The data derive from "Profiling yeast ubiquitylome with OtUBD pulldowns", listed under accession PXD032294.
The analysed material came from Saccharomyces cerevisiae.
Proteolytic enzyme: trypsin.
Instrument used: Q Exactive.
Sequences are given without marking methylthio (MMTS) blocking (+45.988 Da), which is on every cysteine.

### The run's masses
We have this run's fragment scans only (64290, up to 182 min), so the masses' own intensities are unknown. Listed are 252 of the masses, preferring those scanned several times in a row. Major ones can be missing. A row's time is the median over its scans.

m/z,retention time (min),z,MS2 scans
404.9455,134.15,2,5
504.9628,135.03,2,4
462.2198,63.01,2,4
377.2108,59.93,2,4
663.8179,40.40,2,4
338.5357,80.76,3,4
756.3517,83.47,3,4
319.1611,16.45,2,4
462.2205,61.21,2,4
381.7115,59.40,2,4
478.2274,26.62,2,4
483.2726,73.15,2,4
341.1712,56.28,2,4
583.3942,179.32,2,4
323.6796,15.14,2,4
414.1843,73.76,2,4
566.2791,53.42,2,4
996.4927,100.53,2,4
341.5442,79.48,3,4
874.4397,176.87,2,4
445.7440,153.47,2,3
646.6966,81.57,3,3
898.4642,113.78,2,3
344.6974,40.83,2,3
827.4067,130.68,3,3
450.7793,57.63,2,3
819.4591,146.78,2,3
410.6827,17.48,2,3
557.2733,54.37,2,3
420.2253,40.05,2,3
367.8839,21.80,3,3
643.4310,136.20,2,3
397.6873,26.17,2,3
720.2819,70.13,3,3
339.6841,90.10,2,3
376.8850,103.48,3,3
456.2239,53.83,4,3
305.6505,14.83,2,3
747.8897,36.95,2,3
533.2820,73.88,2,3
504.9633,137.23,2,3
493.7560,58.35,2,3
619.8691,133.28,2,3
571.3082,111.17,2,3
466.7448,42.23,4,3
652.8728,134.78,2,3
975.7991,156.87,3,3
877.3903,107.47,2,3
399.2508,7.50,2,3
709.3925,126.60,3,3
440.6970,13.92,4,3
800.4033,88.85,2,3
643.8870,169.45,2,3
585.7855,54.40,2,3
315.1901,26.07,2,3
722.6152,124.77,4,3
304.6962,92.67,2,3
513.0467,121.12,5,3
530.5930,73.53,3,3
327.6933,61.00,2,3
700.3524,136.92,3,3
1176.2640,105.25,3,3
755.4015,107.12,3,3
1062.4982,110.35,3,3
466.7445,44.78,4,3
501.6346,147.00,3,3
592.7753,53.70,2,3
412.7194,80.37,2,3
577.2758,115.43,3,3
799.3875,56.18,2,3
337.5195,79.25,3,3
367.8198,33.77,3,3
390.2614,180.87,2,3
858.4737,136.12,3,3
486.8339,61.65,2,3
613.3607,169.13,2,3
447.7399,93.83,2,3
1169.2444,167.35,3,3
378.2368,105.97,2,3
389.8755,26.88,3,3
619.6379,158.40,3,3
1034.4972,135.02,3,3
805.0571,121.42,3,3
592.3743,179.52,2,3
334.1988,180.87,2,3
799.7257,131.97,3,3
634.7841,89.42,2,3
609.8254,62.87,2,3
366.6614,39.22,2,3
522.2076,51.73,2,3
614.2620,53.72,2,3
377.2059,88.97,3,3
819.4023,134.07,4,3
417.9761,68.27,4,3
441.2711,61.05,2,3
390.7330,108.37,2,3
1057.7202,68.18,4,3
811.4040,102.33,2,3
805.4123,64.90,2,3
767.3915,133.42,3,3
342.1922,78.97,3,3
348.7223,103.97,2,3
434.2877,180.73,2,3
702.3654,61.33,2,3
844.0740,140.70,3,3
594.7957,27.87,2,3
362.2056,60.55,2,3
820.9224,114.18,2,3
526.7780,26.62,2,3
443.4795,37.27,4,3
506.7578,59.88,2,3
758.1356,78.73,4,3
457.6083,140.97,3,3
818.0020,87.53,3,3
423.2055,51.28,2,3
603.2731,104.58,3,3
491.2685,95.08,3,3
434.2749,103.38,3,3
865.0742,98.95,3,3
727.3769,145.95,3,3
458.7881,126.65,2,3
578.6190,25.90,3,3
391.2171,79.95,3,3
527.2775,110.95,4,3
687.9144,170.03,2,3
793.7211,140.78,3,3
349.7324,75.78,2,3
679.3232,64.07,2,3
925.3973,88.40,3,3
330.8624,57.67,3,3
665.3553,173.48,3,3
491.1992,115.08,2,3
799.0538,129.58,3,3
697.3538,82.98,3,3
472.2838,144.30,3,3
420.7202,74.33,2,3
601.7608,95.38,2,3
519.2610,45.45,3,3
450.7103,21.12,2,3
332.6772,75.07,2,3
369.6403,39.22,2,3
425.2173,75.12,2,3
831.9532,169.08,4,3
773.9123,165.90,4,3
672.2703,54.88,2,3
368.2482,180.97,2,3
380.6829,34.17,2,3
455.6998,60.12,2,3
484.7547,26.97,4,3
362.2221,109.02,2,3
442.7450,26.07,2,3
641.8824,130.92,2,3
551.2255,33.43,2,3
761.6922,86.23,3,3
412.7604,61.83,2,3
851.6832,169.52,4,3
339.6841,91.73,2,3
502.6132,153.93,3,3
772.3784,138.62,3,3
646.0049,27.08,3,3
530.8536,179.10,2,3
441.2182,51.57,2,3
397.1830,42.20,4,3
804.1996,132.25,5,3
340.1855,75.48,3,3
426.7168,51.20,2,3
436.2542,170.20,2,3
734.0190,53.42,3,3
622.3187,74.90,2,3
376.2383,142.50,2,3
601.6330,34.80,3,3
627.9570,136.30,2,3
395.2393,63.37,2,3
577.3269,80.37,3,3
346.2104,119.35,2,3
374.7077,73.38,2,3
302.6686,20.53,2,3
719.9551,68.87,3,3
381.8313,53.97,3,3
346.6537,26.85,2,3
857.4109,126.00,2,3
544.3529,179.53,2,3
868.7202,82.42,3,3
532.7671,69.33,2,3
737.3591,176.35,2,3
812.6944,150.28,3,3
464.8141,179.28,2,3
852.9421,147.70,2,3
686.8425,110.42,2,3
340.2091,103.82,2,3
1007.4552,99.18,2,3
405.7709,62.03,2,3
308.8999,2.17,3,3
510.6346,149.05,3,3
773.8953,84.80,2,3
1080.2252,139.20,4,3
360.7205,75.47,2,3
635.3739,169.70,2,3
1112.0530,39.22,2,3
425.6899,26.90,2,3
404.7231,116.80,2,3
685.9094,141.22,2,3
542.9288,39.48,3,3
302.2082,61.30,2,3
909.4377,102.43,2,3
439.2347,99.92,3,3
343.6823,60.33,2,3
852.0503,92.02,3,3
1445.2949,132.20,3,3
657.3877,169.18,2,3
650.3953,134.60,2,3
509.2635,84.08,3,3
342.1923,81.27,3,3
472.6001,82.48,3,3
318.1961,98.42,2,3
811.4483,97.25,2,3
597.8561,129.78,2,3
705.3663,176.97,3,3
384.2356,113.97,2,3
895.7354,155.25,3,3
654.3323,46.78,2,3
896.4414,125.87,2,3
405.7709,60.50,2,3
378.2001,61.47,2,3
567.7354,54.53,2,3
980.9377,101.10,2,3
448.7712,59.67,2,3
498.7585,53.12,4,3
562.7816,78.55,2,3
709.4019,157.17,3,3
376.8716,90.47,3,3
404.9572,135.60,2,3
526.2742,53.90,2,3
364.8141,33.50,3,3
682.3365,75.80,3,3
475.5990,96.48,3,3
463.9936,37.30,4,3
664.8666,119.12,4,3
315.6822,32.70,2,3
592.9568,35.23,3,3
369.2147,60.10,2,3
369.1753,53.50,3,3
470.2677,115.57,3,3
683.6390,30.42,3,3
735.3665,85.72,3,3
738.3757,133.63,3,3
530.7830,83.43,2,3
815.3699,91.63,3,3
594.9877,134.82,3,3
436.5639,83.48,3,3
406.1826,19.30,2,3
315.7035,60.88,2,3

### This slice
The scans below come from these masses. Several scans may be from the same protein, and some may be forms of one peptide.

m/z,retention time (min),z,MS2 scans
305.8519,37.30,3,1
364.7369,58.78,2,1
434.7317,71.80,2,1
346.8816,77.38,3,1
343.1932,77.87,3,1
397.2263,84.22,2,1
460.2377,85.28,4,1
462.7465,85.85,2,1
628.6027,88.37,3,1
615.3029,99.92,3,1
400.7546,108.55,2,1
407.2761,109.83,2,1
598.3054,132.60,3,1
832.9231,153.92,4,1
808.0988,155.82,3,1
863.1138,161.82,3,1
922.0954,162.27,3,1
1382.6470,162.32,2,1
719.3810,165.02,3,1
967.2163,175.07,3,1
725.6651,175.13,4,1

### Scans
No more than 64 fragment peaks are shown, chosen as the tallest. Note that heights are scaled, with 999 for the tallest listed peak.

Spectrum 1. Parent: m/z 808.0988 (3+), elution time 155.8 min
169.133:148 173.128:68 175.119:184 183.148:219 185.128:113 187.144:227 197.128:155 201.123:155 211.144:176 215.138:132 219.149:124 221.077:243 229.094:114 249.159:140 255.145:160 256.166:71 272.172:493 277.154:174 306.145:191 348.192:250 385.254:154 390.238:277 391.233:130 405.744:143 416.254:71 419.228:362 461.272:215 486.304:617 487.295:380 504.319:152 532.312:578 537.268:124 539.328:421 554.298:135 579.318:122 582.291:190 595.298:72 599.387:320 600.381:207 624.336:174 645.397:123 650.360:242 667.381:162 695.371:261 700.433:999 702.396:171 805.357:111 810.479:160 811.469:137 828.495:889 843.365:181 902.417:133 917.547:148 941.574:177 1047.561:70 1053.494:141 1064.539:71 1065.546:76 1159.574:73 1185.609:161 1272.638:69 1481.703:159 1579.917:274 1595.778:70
Possible peptides:
* VCWSAIHPISINNLQTITIPR (0.99)
Protein: GPI mannosyltransferase 2 subunit PGA1 (PGA1, P53896)
Fragment ions:
173.128 → internal IS-28
175.119 → y1
183.148 → internal PI-28
185.128 → internal AI
187.144 → internal TI-28
197.128 → internal TI-18
201.123 → internal IS
211.144 → internal PI
215.138 → internal TI
221.077 → a2
229.094 → internal NN
255.145 → y2-17
272.172 → y2
385.254 → y3
405.744 → y7-18^2+
486.304 → y4
599.387 → y5
700.433 → y6
810.479 → y7-18
811.469 → y7-17
828.495 → y7
843.365 → b7
941.574 → y8
1053.494 → b9
1481.703 → b13
1579.917 → y14

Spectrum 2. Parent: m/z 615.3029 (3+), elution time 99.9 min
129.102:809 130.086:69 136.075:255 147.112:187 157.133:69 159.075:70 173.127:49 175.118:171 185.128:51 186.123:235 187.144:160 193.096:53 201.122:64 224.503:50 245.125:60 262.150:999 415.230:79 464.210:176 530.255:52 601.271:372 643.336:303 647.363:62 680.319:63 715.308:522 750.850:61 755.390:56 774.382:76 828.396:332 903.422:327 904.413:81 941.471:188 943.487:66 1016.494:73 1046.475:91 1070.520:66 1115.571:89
Possible peptides:
* TGGKADIMELLNHSDSR (0.99)
Protein: V-type proton ATPase subunit H (VMA13, P41807)
Fragment ions:
159.075 → b2
175.118 → y1
186.123 → internal GK
245.125 → y2-17
262.150 → y2
415.230 → b5
464.210 → y4
530.255 → b6
601.271 → y5
643.336 → b7
715.308 → y6
750.850 → y13^2+
774.382 → b8
828.396 → y7
903.422 → b9
941.471 → y8
1016.494 → b10
1070.520 → y9

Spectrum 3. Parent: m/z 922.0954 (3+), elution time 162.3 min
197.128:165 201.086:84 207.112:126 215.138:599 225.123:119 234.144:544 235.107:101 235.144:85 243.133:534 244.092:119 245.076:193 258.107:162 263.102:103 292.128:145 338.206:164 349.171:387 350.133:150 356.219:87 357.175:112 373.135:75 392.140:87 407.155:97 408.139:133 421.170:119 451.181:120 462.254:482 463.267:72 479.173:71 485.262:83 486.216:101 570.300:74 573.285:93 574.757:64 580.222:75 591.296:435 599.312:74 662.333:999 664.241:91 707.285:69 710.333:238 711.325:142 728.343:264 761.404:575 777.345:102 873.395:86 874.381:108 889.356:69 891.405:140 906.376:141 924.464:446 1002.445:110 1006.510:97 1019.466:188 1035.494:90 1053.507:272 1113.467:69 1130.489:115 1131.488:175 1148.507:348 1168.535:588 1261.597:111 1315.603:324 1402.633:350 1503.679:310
Possible peptides:
* EILENEYQELTSFDEYVAELDSK (0.99)
Protein: V-type proton ATPase subunit H (VMA13, P41807)
Fragment ions:
201.086 → internal AE
207.112 → internal SF-28
215.138 → a2
225.123 → b2-18
234.144 → y2
235.107 → internal SF
243.133 → b2
244.092 → internal EN
245.076 → internal DE
258.107 → internal QE
263.102 → internal FD
292.128 → internal YQ
338.206 → b3-18
349.171 → y3
350.133 → internal SFD
356.219 → b3
357.175 → internal LEN
373.135 → internal ENE
407.155 → internal NEY
408.139 → internal DEY
421.170 → internal EYQ
451.181 → internal TSFD
462.254 → y4
479.173 → internal SFDE
485.262 → b4
486.216 → internal LENE
573.285 → y5-18
591.296 → y5
662.333 → y6
710.333 → b6-18
728.343 → b6
761.404 → y7
874.381 → b7-17
891.405 → b7
924.464 → y8
1002.445 → b8-17
1019.466 → b8
1035.494 → y9-18
1053.507 → y9
1130.489 → b9-18
1131.488 → b9-17
1148.507 → b9
1168.535 → y10
1261.597 → b10
1315.603 → y11
1402.633 → y12
1503.679 → y13

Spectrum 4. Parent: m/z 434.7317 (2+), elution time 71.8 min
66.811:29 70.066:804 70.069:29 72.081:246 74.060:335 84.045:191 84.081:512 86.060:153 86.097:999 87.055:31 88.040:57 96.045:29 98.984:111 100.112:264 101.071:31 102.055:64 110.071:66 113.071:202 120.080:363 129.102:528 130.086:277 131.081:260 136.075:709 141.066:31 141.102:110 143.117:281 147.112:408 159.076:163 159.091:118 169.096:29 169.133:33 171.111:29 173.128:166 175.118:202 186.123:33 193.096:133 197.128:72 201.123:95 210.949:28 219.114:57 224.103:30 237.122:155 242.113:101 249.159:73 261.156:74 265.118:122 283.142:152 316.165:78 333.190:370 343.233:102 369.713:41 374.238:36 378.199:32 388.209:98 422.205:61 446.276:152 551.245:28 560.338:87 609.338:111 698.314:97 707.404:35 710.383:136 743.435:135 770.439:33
Possible peptides:
* GTTYIWK (0.98)
Protein: Antiviral protein SKI8 (SKI8, Q02793)
Fragment ions:
74.060 → imm(T)
84.081 → imm(K-17)
86.097 → imm(L/I)
129.102 → y1-18
130.086 → y1-17
131.081 → a2
136.075 → imm(Y)
141.066 → b2-18
147.112 → y1
159.076 → b2
159.091 → imm(W)
242.113 → b3-18
316.165 → y2-17
333.190 → y2
378.199 → internal TYI
446.276 → y3
609.338 → y4
710.383 → y5

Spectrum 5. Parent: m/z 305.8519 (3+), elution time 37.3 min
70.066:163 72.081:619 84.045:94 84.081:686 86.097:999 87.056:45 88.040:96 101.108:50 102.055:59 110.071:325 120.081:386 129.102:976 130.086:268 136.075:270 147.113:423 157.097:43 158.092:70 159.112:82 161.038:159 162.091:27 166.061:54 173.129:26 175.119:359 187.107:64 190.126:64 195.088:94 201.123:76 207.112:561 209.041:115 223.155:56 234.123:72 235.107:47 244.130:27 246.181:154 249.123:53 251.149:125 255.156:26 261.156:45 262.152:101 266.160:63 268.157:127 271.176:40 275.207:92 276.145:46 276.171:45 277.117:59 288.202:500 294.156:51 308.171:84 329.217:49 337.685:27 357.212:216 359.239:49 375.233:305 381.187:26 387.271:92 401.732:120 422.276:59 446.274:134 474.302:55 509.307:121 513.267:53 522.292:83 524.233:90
Possible peptides:
* LHGVSFKK (0.99)
Protein: Large ribosomal subunit protein eL31A (RPL31A, P0C2H8) (or a close relative)
Fragment ions:
72.081 → imm(V)
84.081 → imm(K-17)
86.097 → imm(L/I)
101.108 → imm(K)
110.071 → imm(H)
120.081 → imm(F)
129.102 → y1-18
130.086 → y1-17
147.113 → y1
223.155 → a2
244.130 → internal GVS
251.149 → b2
255.156 → y4^2+
268.157 → y7^3+
275.207 → y2
294.156 → internal HGV
308.171 → b3
381.187 → internal HGVS
401.732 → y7^2+
422.276 → y3
509.307 → y4

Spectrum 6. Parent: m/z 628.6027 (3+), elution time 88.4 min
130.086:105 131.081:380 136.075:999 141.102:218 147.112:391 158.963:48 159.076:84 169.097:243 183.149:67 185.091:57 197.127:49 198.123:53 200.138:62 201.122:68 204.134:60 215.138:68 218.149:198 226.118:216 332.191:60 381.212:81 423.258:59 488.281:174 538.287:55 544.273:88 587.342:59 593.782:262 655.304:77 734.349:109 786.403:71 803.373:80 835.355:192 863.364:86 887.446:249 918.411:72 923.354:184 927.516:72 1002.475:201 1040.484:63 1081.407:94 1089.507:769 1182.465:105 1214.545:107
Possible peptides:
* SAFERDEMDMQYYAK (0.99)
Protein: Suppressor of glycerol defect protein 1 (SGD1, Q06132)
Fragment ions:
130.086 → y1-17
131.081 → a2
136.075 → imm(Y)
147.112 → y1
159.076 → b2
200.138 → y2-18
201.122 → y2-17
218.149 → y2
381.212 → y3
544.273 → y4
655.304 → y5-17
803.373 → y6
835.355 → b7
863.364 → y13^2+
Likely co-fragmented peptide: APSDTTFDLYK, 2+, precursor 629.30. Ions: b2 169.097, y3 423.258, y4 538.287, y6 786.403, y7 887.446, y8 1002.475, y9 1089.507

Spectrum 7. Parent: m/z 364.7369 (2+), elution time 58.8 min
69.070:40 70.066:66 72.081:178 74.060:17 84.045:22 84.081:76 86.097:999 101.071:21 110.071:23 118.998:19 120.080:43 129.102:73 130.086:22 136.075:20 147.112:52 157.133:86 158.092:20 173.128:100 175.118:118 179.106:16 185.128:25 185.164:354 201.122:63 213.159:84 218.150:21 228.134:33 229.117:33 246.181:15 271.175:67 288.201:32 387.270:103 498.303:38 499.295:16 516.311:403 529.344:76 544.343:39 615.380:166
Possible peptides:
* ALLNVAK (0.80)
Protein: mRNA cap guanine-N(7) methyltransferase (ABD1, P32783), if the peptide is right
Fragment ions:
72.081 → imm(V)
84.081 → imm(K-17)
86.097 → imm(L/I)
129.102 → y1-18
130.086 → y1-17
147.112 → y1
157.133 → a2
185.128 → b2
201.122 → y2-17
218.150 → y2
228.134 → internal LN
544.343 → y5

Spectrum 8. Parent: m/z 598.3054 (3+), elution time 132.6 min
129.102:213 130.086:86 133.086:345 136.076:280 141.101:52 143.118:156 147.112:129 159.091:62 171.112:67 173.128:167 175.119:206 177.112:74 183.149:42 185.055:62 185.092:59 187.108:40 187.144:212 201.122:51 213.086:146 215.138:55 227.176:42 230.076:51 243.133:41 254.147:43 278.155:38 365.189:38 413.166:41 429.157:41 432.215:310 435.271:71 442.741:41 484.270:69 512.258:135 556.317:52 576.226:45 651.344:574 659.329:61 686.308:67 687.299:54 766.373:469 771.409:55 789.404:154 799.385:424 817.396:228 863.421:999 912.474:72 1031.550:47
Possible peptides:
* IGGHFFGTIPDSEFIR (0.99)
Protein: mRNA cap guanine-N(7) methyltransferase (ABD1, P32783)
Fragment ions:
143.118 → a2
171.112 → b2
175.119 → y1
185.092 → internal PD-28
187.144 → internal TI-28
213.086 → internal PD
215.138 → internal TI
365.189 → b4
429.157 → internal PDSE
432.215 → y7^2+
435.271 → y3
512.258 → b5
576.226 → internal PDSEF
651.344 → y5
659.329 → b6
766.373 → y6
789.404 → a8
799.385 → b8-18
817.396 → b8
863.421 → y7
912.474 → b9-18

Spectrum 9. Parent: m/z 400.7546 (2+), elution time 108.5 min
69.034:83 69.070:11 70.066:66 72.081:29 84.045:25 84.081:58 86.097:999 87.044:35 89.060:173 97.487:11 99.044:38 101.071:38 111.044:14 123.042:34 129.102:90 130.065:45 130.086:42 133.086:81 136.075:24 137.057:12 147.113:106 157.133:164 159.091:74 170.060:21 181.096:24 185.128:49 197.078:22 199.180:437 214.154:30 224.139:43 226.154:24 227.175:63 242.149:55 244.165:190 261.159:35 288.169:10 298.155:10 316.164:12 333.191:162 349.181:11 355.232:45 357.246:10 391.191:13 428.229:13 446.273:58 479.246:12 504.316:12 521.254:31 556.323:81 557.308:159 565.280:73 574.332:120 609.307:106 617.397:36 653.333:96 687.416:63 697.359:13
Possible peptides:
* ILQIGTR (0.90)
Protein: SWR1-complex protein 3 (SWC3, P31376)
Fragment ions:
84.045 → imm(Q-17)
86.097 → imm(L/I)
101.071 → imm(Q)
199.180 → a2
214.154 → internal LQ-28
227.175 → b2
242.149 → internal LQ
316.164 → y3-17
333.191 → y3
355.232 → b3
446.273 → y4
556.323 → y5-18
557.308 → y5-17
574.332 → y5
687.416 → y6

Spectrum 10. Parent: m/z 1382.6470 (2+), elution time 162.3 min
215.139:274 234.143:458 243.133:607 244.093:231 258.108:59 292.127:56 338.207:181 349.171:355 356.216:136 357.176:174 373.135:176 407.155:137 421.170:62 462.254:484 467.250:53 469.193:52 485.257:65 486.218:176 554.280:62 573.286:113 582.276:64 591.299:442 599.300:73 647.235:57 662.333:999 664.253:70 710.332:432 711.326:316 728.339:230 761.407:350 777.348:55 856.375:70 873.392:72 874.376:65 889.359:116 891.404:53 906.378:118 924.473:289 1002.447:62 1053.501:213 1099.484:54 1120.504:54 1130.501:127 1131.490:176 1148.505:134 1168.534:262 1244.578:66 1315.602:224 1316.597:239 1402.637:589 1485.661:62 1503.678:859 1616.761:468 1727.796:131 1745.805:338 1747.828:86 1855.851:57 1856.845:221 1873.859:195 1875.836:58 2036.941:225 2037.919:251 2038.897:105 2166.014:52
The same neutral mass as scan 3, at another charge and at about the same time. The peaks in common include that scan's y6, y7, y8, y9, y10, y11, y12 and y13.
Possible peptides:
* EILENEYQELTSFDEYVAELDSK (0.90)
Protein: V-type proton ATPase subunit H (VMA13, P41807)
Fragment ions:
215.139 → a2
234.143 → y2
243.133 → b2
244.093 → internal EN
258.108 → internal QE
292.127 → internal YQ
338.207 → b3-18
349.171 → y3
356.216 → b3
357.176 → internal LEN
373.135 → internal ENE
407.155 → internal NEY
421.170 → internal EYQ
462.254 → y4
467.250 → b4-18
485.257 → b4
486.218 → internal LENE
573.286 → y5-18
582.276 → b5-17
591.299 → y5
599.300 → b5
662.333 → y6
710.332 → b6-18
728.339 → b6
761.407 → y7
874.376 → b7-17
891.404 → b7
924.473 → y8
1002.447 → b8-17
1053.501 → y9
1120.504 → a9
1130.501 → b9-18
1131.490 → b9-17
1148.505 → b9
1168.534 → y10
1244.578 → b10-17
1315.602 → y11
1316.597 → y11 iso1
1402.637 → y12
1485.661 → y13-18
1503.678 → y13
1616.761 → y14
1727.796 → y15-18
1745.805 → y15
1855.851 → y16-18
1856.845 → y16-17
1873.859 → y16
2036.941 → y17

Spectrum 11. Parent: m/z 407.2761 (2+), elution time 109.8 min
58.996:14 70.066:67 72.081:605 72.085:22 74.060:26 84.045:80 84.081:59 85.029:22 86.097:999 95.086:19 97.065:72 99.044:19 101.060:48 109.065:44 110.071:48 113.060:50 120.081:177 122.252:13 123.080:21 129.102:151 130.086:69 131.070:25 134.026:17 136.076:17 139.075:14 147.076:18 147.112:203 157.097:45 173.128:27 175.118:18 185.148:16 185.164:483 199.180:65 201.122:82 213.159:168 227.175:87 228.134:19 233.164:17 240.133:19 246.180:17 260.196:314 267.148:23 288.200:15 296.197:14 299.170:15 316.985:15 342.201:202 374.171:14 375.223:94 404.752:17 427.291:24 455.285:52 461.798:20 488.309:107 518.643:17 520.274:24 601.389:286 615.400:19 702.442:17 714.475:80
Possible peptides:
* VLILDIK (0.99)
Protein: Protein SLY1 (SLY1, P22213)
Fragment ions:
72.081 → imm(V)
84.081 → imm(K-17)
86.097 → imm(L/I)
129.102 → y1-18
130.086 → y1-17
147.112 → y1
185.164 → a2
199.180 → internal LI-28
213.159 → b2
227.175 → internal LI
260.196 → y2
342.201 → internal ILD
375.223 → y3
455.285 → internal LILD
488.309 → y4
601.389 → y5
714.475 → y6

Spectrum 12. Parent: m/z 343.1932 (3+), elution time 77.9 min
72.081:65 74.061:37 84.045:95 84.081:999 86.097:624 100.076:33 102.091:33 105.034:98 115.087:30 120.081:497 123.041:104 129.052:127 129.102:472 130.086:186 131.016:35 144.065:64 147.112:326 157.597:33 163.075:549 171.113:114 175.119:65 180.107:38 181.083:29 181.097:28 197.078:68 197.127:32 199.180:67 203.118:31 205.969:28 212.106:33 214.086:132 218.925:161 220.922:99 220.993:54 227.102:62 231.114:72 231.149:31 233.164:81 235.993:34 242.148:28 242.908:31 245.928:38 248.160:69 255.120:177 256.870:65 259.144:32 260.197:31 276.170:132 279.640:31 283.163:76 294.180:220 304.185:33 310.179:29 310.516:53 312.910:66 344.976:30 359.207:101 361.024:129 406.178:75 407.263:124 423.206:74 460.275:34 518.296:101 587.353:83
Possible peptides:
* KFM[Oxidation]PTLFK (0.99)
Protein: V-type proton ATPase subunit H (VMA13, P41807)
Fragment ions:
74.061 → y1^2+
84.081 → imm(K-17)
86.097 → imm(L/I)
120.081 → imm(F)
129.102 → y1-18
130.086 → y1-17
147.112 → y1
212.106 → b3^2+
259.144 → b2-17
276.170 → b2
294.180 → y2
359.207 → b3-64
406.178 → b3-17
407.263 → y3
423.206 → b3
587.353 → y5-18

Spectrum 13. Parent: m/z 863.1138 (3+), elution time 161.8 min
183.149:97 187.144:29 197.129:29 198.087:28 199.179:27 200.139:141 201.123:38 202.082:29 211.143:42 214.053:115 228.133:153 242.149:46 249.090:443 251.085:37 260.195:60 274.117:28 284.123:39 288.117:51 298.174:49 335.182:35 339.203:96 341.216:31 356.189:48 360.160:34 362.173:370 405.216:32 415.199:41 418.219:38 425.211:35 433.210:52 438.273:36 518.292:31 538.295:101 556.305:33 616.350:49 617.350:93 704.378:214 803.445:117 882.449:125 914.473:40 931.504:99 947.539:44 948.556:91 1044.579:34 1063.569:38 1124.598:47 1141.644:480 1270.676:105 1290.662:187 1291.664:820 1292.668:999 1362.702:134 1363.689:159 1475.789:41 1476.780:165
Possible peptides:
* NLQSILNSSSSWEPLQVSLEDIK (0.99)
Protein: Suppressor of glycerol defect protein 1 (SGD1, Q06132)
Fragment ions:
200.139 → a2
228.133 → b2
260.195 → y2
339.203 → internal PLQ
341.216 → internal ILN
356.189 → b3
425.211 → b4-18
538.295 → b5-18
556.305 → b5
617.350 → y5
704.378 → y6
803.445 → y7
914.473 → y8-17
931.504 → y8
1044.579 → y9
1124.598 → y10-17
1141.644 → y10
1270.676 → y11

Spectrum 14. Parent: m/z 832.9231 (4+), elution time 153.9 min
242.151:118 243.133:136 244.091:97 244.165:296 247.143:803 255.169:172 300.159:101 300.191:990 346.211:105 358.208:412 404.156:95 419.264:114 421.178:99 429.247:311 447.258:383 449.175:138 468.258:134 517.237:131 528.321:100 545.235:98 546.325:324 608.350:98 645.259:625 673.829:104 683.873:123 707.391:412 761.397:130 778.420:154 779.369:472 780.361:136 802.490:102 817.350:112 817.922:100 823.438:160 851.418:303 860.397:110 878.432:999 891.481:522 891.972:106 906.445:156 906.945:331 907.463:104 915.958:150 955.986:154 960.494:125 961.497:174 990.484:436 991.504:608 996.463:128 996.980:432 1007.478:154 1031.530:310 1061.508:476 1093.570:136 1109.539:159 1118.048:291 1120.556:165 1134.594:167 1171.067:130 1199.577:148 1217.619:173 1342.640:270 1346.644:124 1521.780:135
Possible peptides:
* SLVFVVGGGNYLEYQNLQEWAHSQLHNPK picked at isotope +1 (0.98)
Protein: Protein SLY1 (SLY1, P22213)
Fragment ions:
242.151 → internal LQ
243.133 → internal LE
244.165 → y2
247.143 → internal VF
300.191 → b3
346.211 → internal VFV
358.208 → y3
419.264 → a4
429.247 → b4-18
447.258 → b4
528.321 → b5-18
546.325 → b5
608.350 → y5
673.829 → y11^2+
823.438 → y7
851.418 → y14^2+
906.445 → y15-18^2+
906.945 → y15-17^2+
960.494 → y8
961.497 → y8 iso1
996.980 → y16^2+
1031.530 → y9
1061.508 → y17^2+
1093.570 → b11
1109.539 → y18-17^2+
1118.048 → y18^2+
1199.577 → y19^2+
1217.619 → y10
1346.644 → y11

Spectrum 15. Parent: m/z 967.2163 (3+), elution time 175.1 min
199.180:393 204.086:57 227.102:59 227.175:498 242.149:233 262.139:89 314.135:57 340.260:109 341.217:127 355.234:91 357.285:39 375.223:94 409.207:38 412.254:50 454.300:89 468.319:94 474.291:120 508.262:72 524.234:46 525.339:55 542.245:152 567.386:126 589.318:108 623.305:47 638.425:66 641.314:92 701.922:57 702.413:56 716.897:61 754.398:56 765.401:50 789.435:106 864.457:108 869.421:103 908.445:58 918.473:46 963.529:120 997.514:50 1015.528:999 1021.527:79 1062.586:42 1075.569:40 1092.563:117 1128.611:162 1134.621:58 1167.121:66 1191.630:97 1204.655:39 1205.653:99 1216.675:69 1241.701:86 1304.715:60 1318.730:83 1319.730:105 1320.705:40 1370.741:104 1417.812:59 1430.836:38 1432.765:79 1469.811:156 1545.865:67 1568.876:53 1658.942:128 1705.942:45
Possible peptides:
* IIIQVALNDITHVVELLPESIDVLDK (0.99)
Protein: V-type proton ATPase subunit H (VMA13, P41807)
Fragment ions:
199.180 → a2
227.102 → internal PE
227.175 → b2
242.149 → internal IQ
262.139 → y2
314.135 → internal PES
340.260 → b3
341.217 → internal IQV
355.234 → internal IIQ
375.223 → y3
412.254 → internal IQVA
454.300 → internal IIQV
468.319 → b4
474.291 → y4
508.262 → y9^2+
542.245 → internal PESID
567.386 → b5
589.318 → y5
638.425 → b6
641.314 → internal PESIDV
789.435 → y7
918.473 → y8
997.514 → y9-18
1015.528 → y9
1128.611 → y10
1167.121 → y21^2+
1216.675 → y22^2+
1241.701 → y11
1370.741 → y12
1430.836 → b13
1469.811 → y13
1568.876 → y14
1658.942 → b15
1705.942 → y15

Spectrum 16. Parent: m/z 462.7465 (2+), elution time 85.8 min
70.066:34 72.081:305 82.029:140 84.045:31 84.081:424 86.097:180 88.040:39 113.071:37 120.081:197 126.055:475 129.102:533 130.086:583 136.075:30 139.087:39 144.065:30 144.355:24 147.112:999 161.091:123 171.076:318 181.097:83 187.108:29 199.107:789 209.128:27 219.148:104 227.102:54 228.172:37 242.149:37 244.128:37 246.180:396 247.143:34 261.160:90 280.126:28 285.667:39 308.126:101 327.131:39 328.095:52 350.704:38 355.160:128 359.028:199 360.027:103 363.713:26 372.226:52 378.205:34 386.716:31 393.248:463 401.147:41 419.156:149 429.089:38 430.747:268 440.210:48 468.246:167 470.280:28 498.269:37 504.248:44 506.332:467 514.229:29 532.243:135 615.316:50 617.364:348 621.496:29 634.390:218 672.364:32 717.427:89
Possible peptides: no peptide assigned

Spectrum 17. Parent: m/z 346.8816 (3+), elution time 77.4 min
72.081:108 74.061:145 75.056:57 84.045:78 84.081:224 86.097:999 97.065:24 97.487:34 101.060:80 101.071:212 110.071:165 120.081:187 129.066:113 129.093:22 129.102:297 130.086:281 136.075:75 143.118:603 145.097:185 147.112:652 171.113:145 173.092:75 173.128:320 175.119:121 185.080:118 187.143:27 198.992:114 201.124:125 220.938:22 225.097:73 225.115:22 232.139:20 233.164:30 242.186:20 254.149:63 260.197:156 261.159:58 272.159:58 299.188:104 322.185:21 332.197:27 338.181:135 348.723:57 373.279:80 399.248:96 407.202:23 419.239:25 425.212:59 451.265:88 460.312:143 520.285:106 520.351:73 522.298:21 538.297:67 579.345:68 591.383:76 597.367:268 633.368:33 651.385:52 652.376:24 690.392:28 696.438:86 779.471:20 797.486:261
Possible peptides:
* AGITVHSLIK (0.99)
Protein: Protein SLY1 (SLY1, P22213)
Fragment ions:
72.081 → imm(V)
74.061 → y1^2+
84.081 → imm(K-17)
86.097 → imm(L/I)
101.071 → a2
110.071 → imm(H)
129.066 → b2
129.102 → y1-18
130.086 → y1-17
143.118 → internal GI-28
147.112 → y1
171.113 → internal GI
173.128 → internal TV-28
187.143 → y3^2+
201.124 → internal TV
225.097 → internal HS
242.186 → y2-18
254.149 → internal GIT-18
260.197 → y2
272.159 → internal GIT
299.188 → y5^2+
338.181 → internal TVH
348.723 → y6^2+
373.279 → y3
399.248 → y7^2+
425.212 → internal TVHS
451.265 → internal ITVH
460.312 → y4
597.367 → y5
696.438 → y6
779.471 → y7-18
797.486 → y7

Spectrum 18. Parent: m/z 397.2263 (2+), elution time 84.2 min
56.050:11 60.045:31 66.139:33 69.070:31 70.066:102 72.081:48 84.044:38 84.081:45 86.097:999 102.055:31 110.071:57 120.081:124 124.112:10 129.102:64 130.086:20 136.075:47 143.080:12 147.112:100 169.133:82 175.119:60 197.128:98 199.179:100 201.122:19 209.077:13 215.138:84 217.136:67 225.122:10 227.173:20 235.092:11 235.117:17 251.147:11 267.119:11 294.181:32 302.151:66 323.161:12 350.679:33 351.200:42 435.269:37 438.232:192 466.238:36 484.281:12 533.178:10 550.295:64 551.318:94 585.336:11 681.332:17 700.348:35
Possible peptides:
* ELLSGFK (0.99)
Protein: Ribosome assembly protein 1 (RIA1, P53893)
Fragment ions:
60.045 → imm(S)
84.044 → imm(E-18)
84.081 → imm(K-17)
86.097 → imm(L/I)
102.055 → a1
120.081 → imm(F)
129.102 → y1-18
130.086 → y1-17
147.112 → y1
199.179 → internal LL-28
201.122 → internal LS
215.138 → a2
225.122 → b2-18
227.173 → internal LL
294.181 → y2
351.200 → y3
438.232 → y4
551.318 → y5

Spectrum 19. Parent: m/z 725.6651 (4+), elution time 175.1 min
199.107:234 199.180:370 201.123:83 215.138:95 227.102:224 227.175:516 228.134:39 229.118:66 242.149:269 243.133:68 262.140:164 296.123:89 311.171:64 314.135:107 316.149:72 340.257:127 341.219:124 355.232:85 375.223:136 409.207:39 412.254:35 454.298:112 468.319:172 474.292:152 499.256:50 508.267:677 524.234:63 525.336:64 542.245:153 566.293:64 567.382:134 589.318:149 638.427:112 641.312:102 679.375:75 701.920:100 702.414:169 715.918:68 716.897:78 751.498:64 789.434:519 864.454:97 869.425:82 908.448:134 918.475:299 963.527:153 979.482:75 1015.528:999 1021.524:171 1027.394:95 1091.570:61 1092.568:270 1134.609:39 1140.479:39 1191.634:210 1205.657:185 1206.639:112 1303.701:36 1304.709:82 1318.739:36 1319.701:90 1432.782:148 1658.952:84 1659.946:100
The same neutral mass as scan 15, in a different charge state and at about the same time. Shared peaks include scan 15's y2, y3, y4, y5, y7, y8, y9 and y9^2+.
Possible peptides:
* IIIQVALNDITHVVELLPESIDVLDK (0.99)
Protein: V-type proton ATPase subunit H (VMA13, P41807)
Fragment ions:
199.107 → internal PE-28
199.180 → a2
201.123 → internal SI
215.138 → internal IT
227.102 → internal PE
227.175 → b2
228.134 → internal QV
229.118 → internal DI
242.149 → internal IQ
243.133 → internal EL
262.140 → y2
296.123 → internal PES-18
314.135 → internal PES
316.149 → internal SID
340.257 → b3
341.219 → internal IQV
355.232 → internal IIQ
375.223 → y3
412.254 → internal IQVA
454.298 → internal IIQV
468.319 → b4
474.292 → y4
499.256 → y9-18^2+
508.267 → y9^2+
542.245 → internal PESID
567.382 → b5
589.318 → y5
638.427 → b6
641.312 → internal PESIDV
702.414 → y6
715.918 → b13^2+
751.498 → b7
789.434 → y7
918.475 → y8
1015.528 → y9
1658.952 → b15
1659.946 → b15 iso1

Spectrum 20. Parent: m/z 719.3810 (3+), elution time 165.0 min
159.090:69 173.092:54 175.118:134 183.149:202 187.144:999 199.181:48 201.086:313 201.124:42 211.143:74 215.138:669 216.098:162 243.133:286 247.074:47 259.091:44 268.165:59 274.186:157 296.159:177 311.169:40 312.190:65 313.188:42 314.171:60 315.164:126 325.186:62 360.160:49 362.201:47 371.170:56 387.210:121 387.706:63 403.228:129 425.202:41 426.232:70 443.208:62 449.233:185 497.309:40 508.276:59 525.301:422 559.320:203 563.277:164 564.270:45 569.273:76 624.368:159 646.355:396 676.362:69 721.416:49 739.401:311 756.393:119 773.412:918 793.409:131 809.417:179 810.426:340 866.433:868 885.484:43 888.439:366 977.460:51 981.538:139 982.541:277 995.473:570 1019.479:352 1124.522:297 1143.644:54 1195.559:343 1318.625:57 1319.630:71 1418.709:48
Possible peptides:
* TIPITNVVDAIMDPLNSSQK (0.99)
Protein: Protein SLY1 (SLY1, P22213)
Fragment ions:
173.092 → y3-17^2+
183.149 → internal IP-28
187.144 → a2
211.143 → internal IP
215.138 → b2
216.098 → internal TN
247.074 → internal MD
312.190 → b3
313.188 → internal NVV
314.171 → internal VVD
315.164 → internal TNV
325.186 → internal PLN
360.160 → internal IMD
362.201 → y3
387.210 → y7^2+
426.232 → internal PITN
449.233 → y4
525.301 → internal PITNV
563.277 → y5
624.368 → internal PITNVV
676.362 → y6
721.416 → b7-18
756.393 → y7-17
773.412 → y7
866.433 → y16^2+
888.439 → y8
1019.479 → y9
1318.625 → y12
1319.630 → y12 iso1

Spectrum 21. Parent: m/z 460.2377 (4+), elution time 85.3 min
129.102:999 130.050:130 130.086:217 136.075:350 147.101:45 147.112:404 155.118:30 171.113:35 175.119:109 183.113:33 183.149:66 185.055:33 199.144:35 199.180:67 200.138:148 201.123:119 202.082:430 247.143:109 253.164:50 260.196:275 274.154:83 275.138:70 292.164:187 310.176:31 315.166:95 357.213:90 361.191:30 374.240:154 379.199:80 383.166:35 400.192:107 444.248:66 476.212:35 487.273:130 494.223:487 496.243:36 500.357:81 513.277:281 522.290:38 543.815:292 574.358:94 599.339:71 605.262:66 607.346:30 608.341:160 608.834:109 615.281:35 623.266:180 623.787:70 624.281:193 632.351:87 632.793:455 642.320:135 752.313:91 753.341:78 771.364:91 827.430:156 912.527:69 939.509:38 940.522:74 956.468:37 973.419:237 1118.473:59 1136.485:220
Possible peptides:
* KYSDEELRQDISNLK (0.99)
Protein: V-type proton ATPase subunit H (VMA13, P41807)
Fragment ions:
129.102 → y1-18
130.086 → y1-17
136.075 → imm(Y)
147.112 → y1
183.113 → internal IS-18
201.123 → internal IS
202.082 → internal SN
260.196 → y2
274.154 → b2-18
275.138 → b2-17
292.164 → b2
315.166 → internal ISN
357.213 → y3-17
361.191 → b3-18
374.240 → y3
379.199 → b3
400.192 → internal RQD
444.248 → y4-17
476.212 → b4-18
487.273 → y8^2+
494.223 → b4
513.277 → internal LRQD
543.815 → y9^2+
574.358 → y5
599.339 → y10-18^2+
605.262 → b5-18
608.341 → y10^2+
623.266 → b5
623.787 → b10-18^2+
624.281 → b10-17^2+
632.793 → b10^2+
752.313 → b6

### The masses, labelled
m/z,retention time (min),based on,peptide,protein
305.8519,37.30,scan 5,LHGVSFKK,RPL31A (or a close relative)
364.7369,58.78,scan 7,ALLNVAK (uncertain),"ABD1, if the peptide is right"
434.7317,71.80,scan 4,GTTYIWK,SKI8
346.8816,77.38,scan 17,AGITVHSLIK,SLY1
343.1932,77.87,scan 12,KFM[Oxidation]PTLFK,VMA13
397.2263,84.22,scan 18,ELLSGFK,RIA1
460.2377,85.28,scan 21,KYSDEELRQDISNLK,VMA13
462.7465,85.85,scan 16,unknown,-
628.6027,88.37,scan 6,SAFERDEMDMQYYAK,SGD1
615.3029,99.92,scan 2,TGGKADIMELLNHSDSR,VMA13
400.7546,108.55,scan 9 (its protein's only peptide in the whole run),ILQIGTR,SWC3 (rests on one peptide)
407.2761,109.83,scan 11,VLILDIK,SLY1
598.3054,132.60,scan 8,IGGHFFGTIPDSEFIR,ABD1
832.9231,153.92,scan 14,SLVFVVGGGNYLEYQNLQEWAHSQLHNPK picked at isotope +1,SLY1
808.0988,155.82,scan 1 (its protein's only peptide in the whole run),VCWSAIHPISINNLQTITIPR,PGA1 (rests on one peptide)
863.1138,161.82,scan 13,NLQSILNSSSSWEPLQVSLEDIK,SGD1
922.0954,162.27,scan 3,EILENEYQELTSFDEYVAELDSK,VMA13
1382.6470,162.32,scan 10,EILENEYQELTSFDEYVAELDSK,VMA13
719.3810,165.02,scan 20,TIPITNVVDAIMDPLNSSQK,SLY1
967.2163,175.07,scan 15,IIIQVALNDITHVVELLPESIDVLDK,VMA13
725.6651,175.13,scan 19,IIIQVALNDITHVVELLPESIDVLDK,VMA13

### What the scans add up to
- Scans 2, 3, 10, 12, 15, 19 and 21: 5 peptides of V-type proton ATPase subunit H (VMA13, P41807). These scans cover residues 209-216, 329-366 and 418-460 of its 478 residues.
- Scans 6 and 13: 2 peptides of Suppressor of glycerol defect protein 1 (SGD1, Q06132). These scans cover residues 188-202 and 556-578 of its 899 residues.
- Scans 11, 14, 17 and 20: 4 peptides of Protein SLY1 (SLY1, P22213). These scans cover residues 55-61, 78-87, 555-574 and 606-634 of its 666 residues.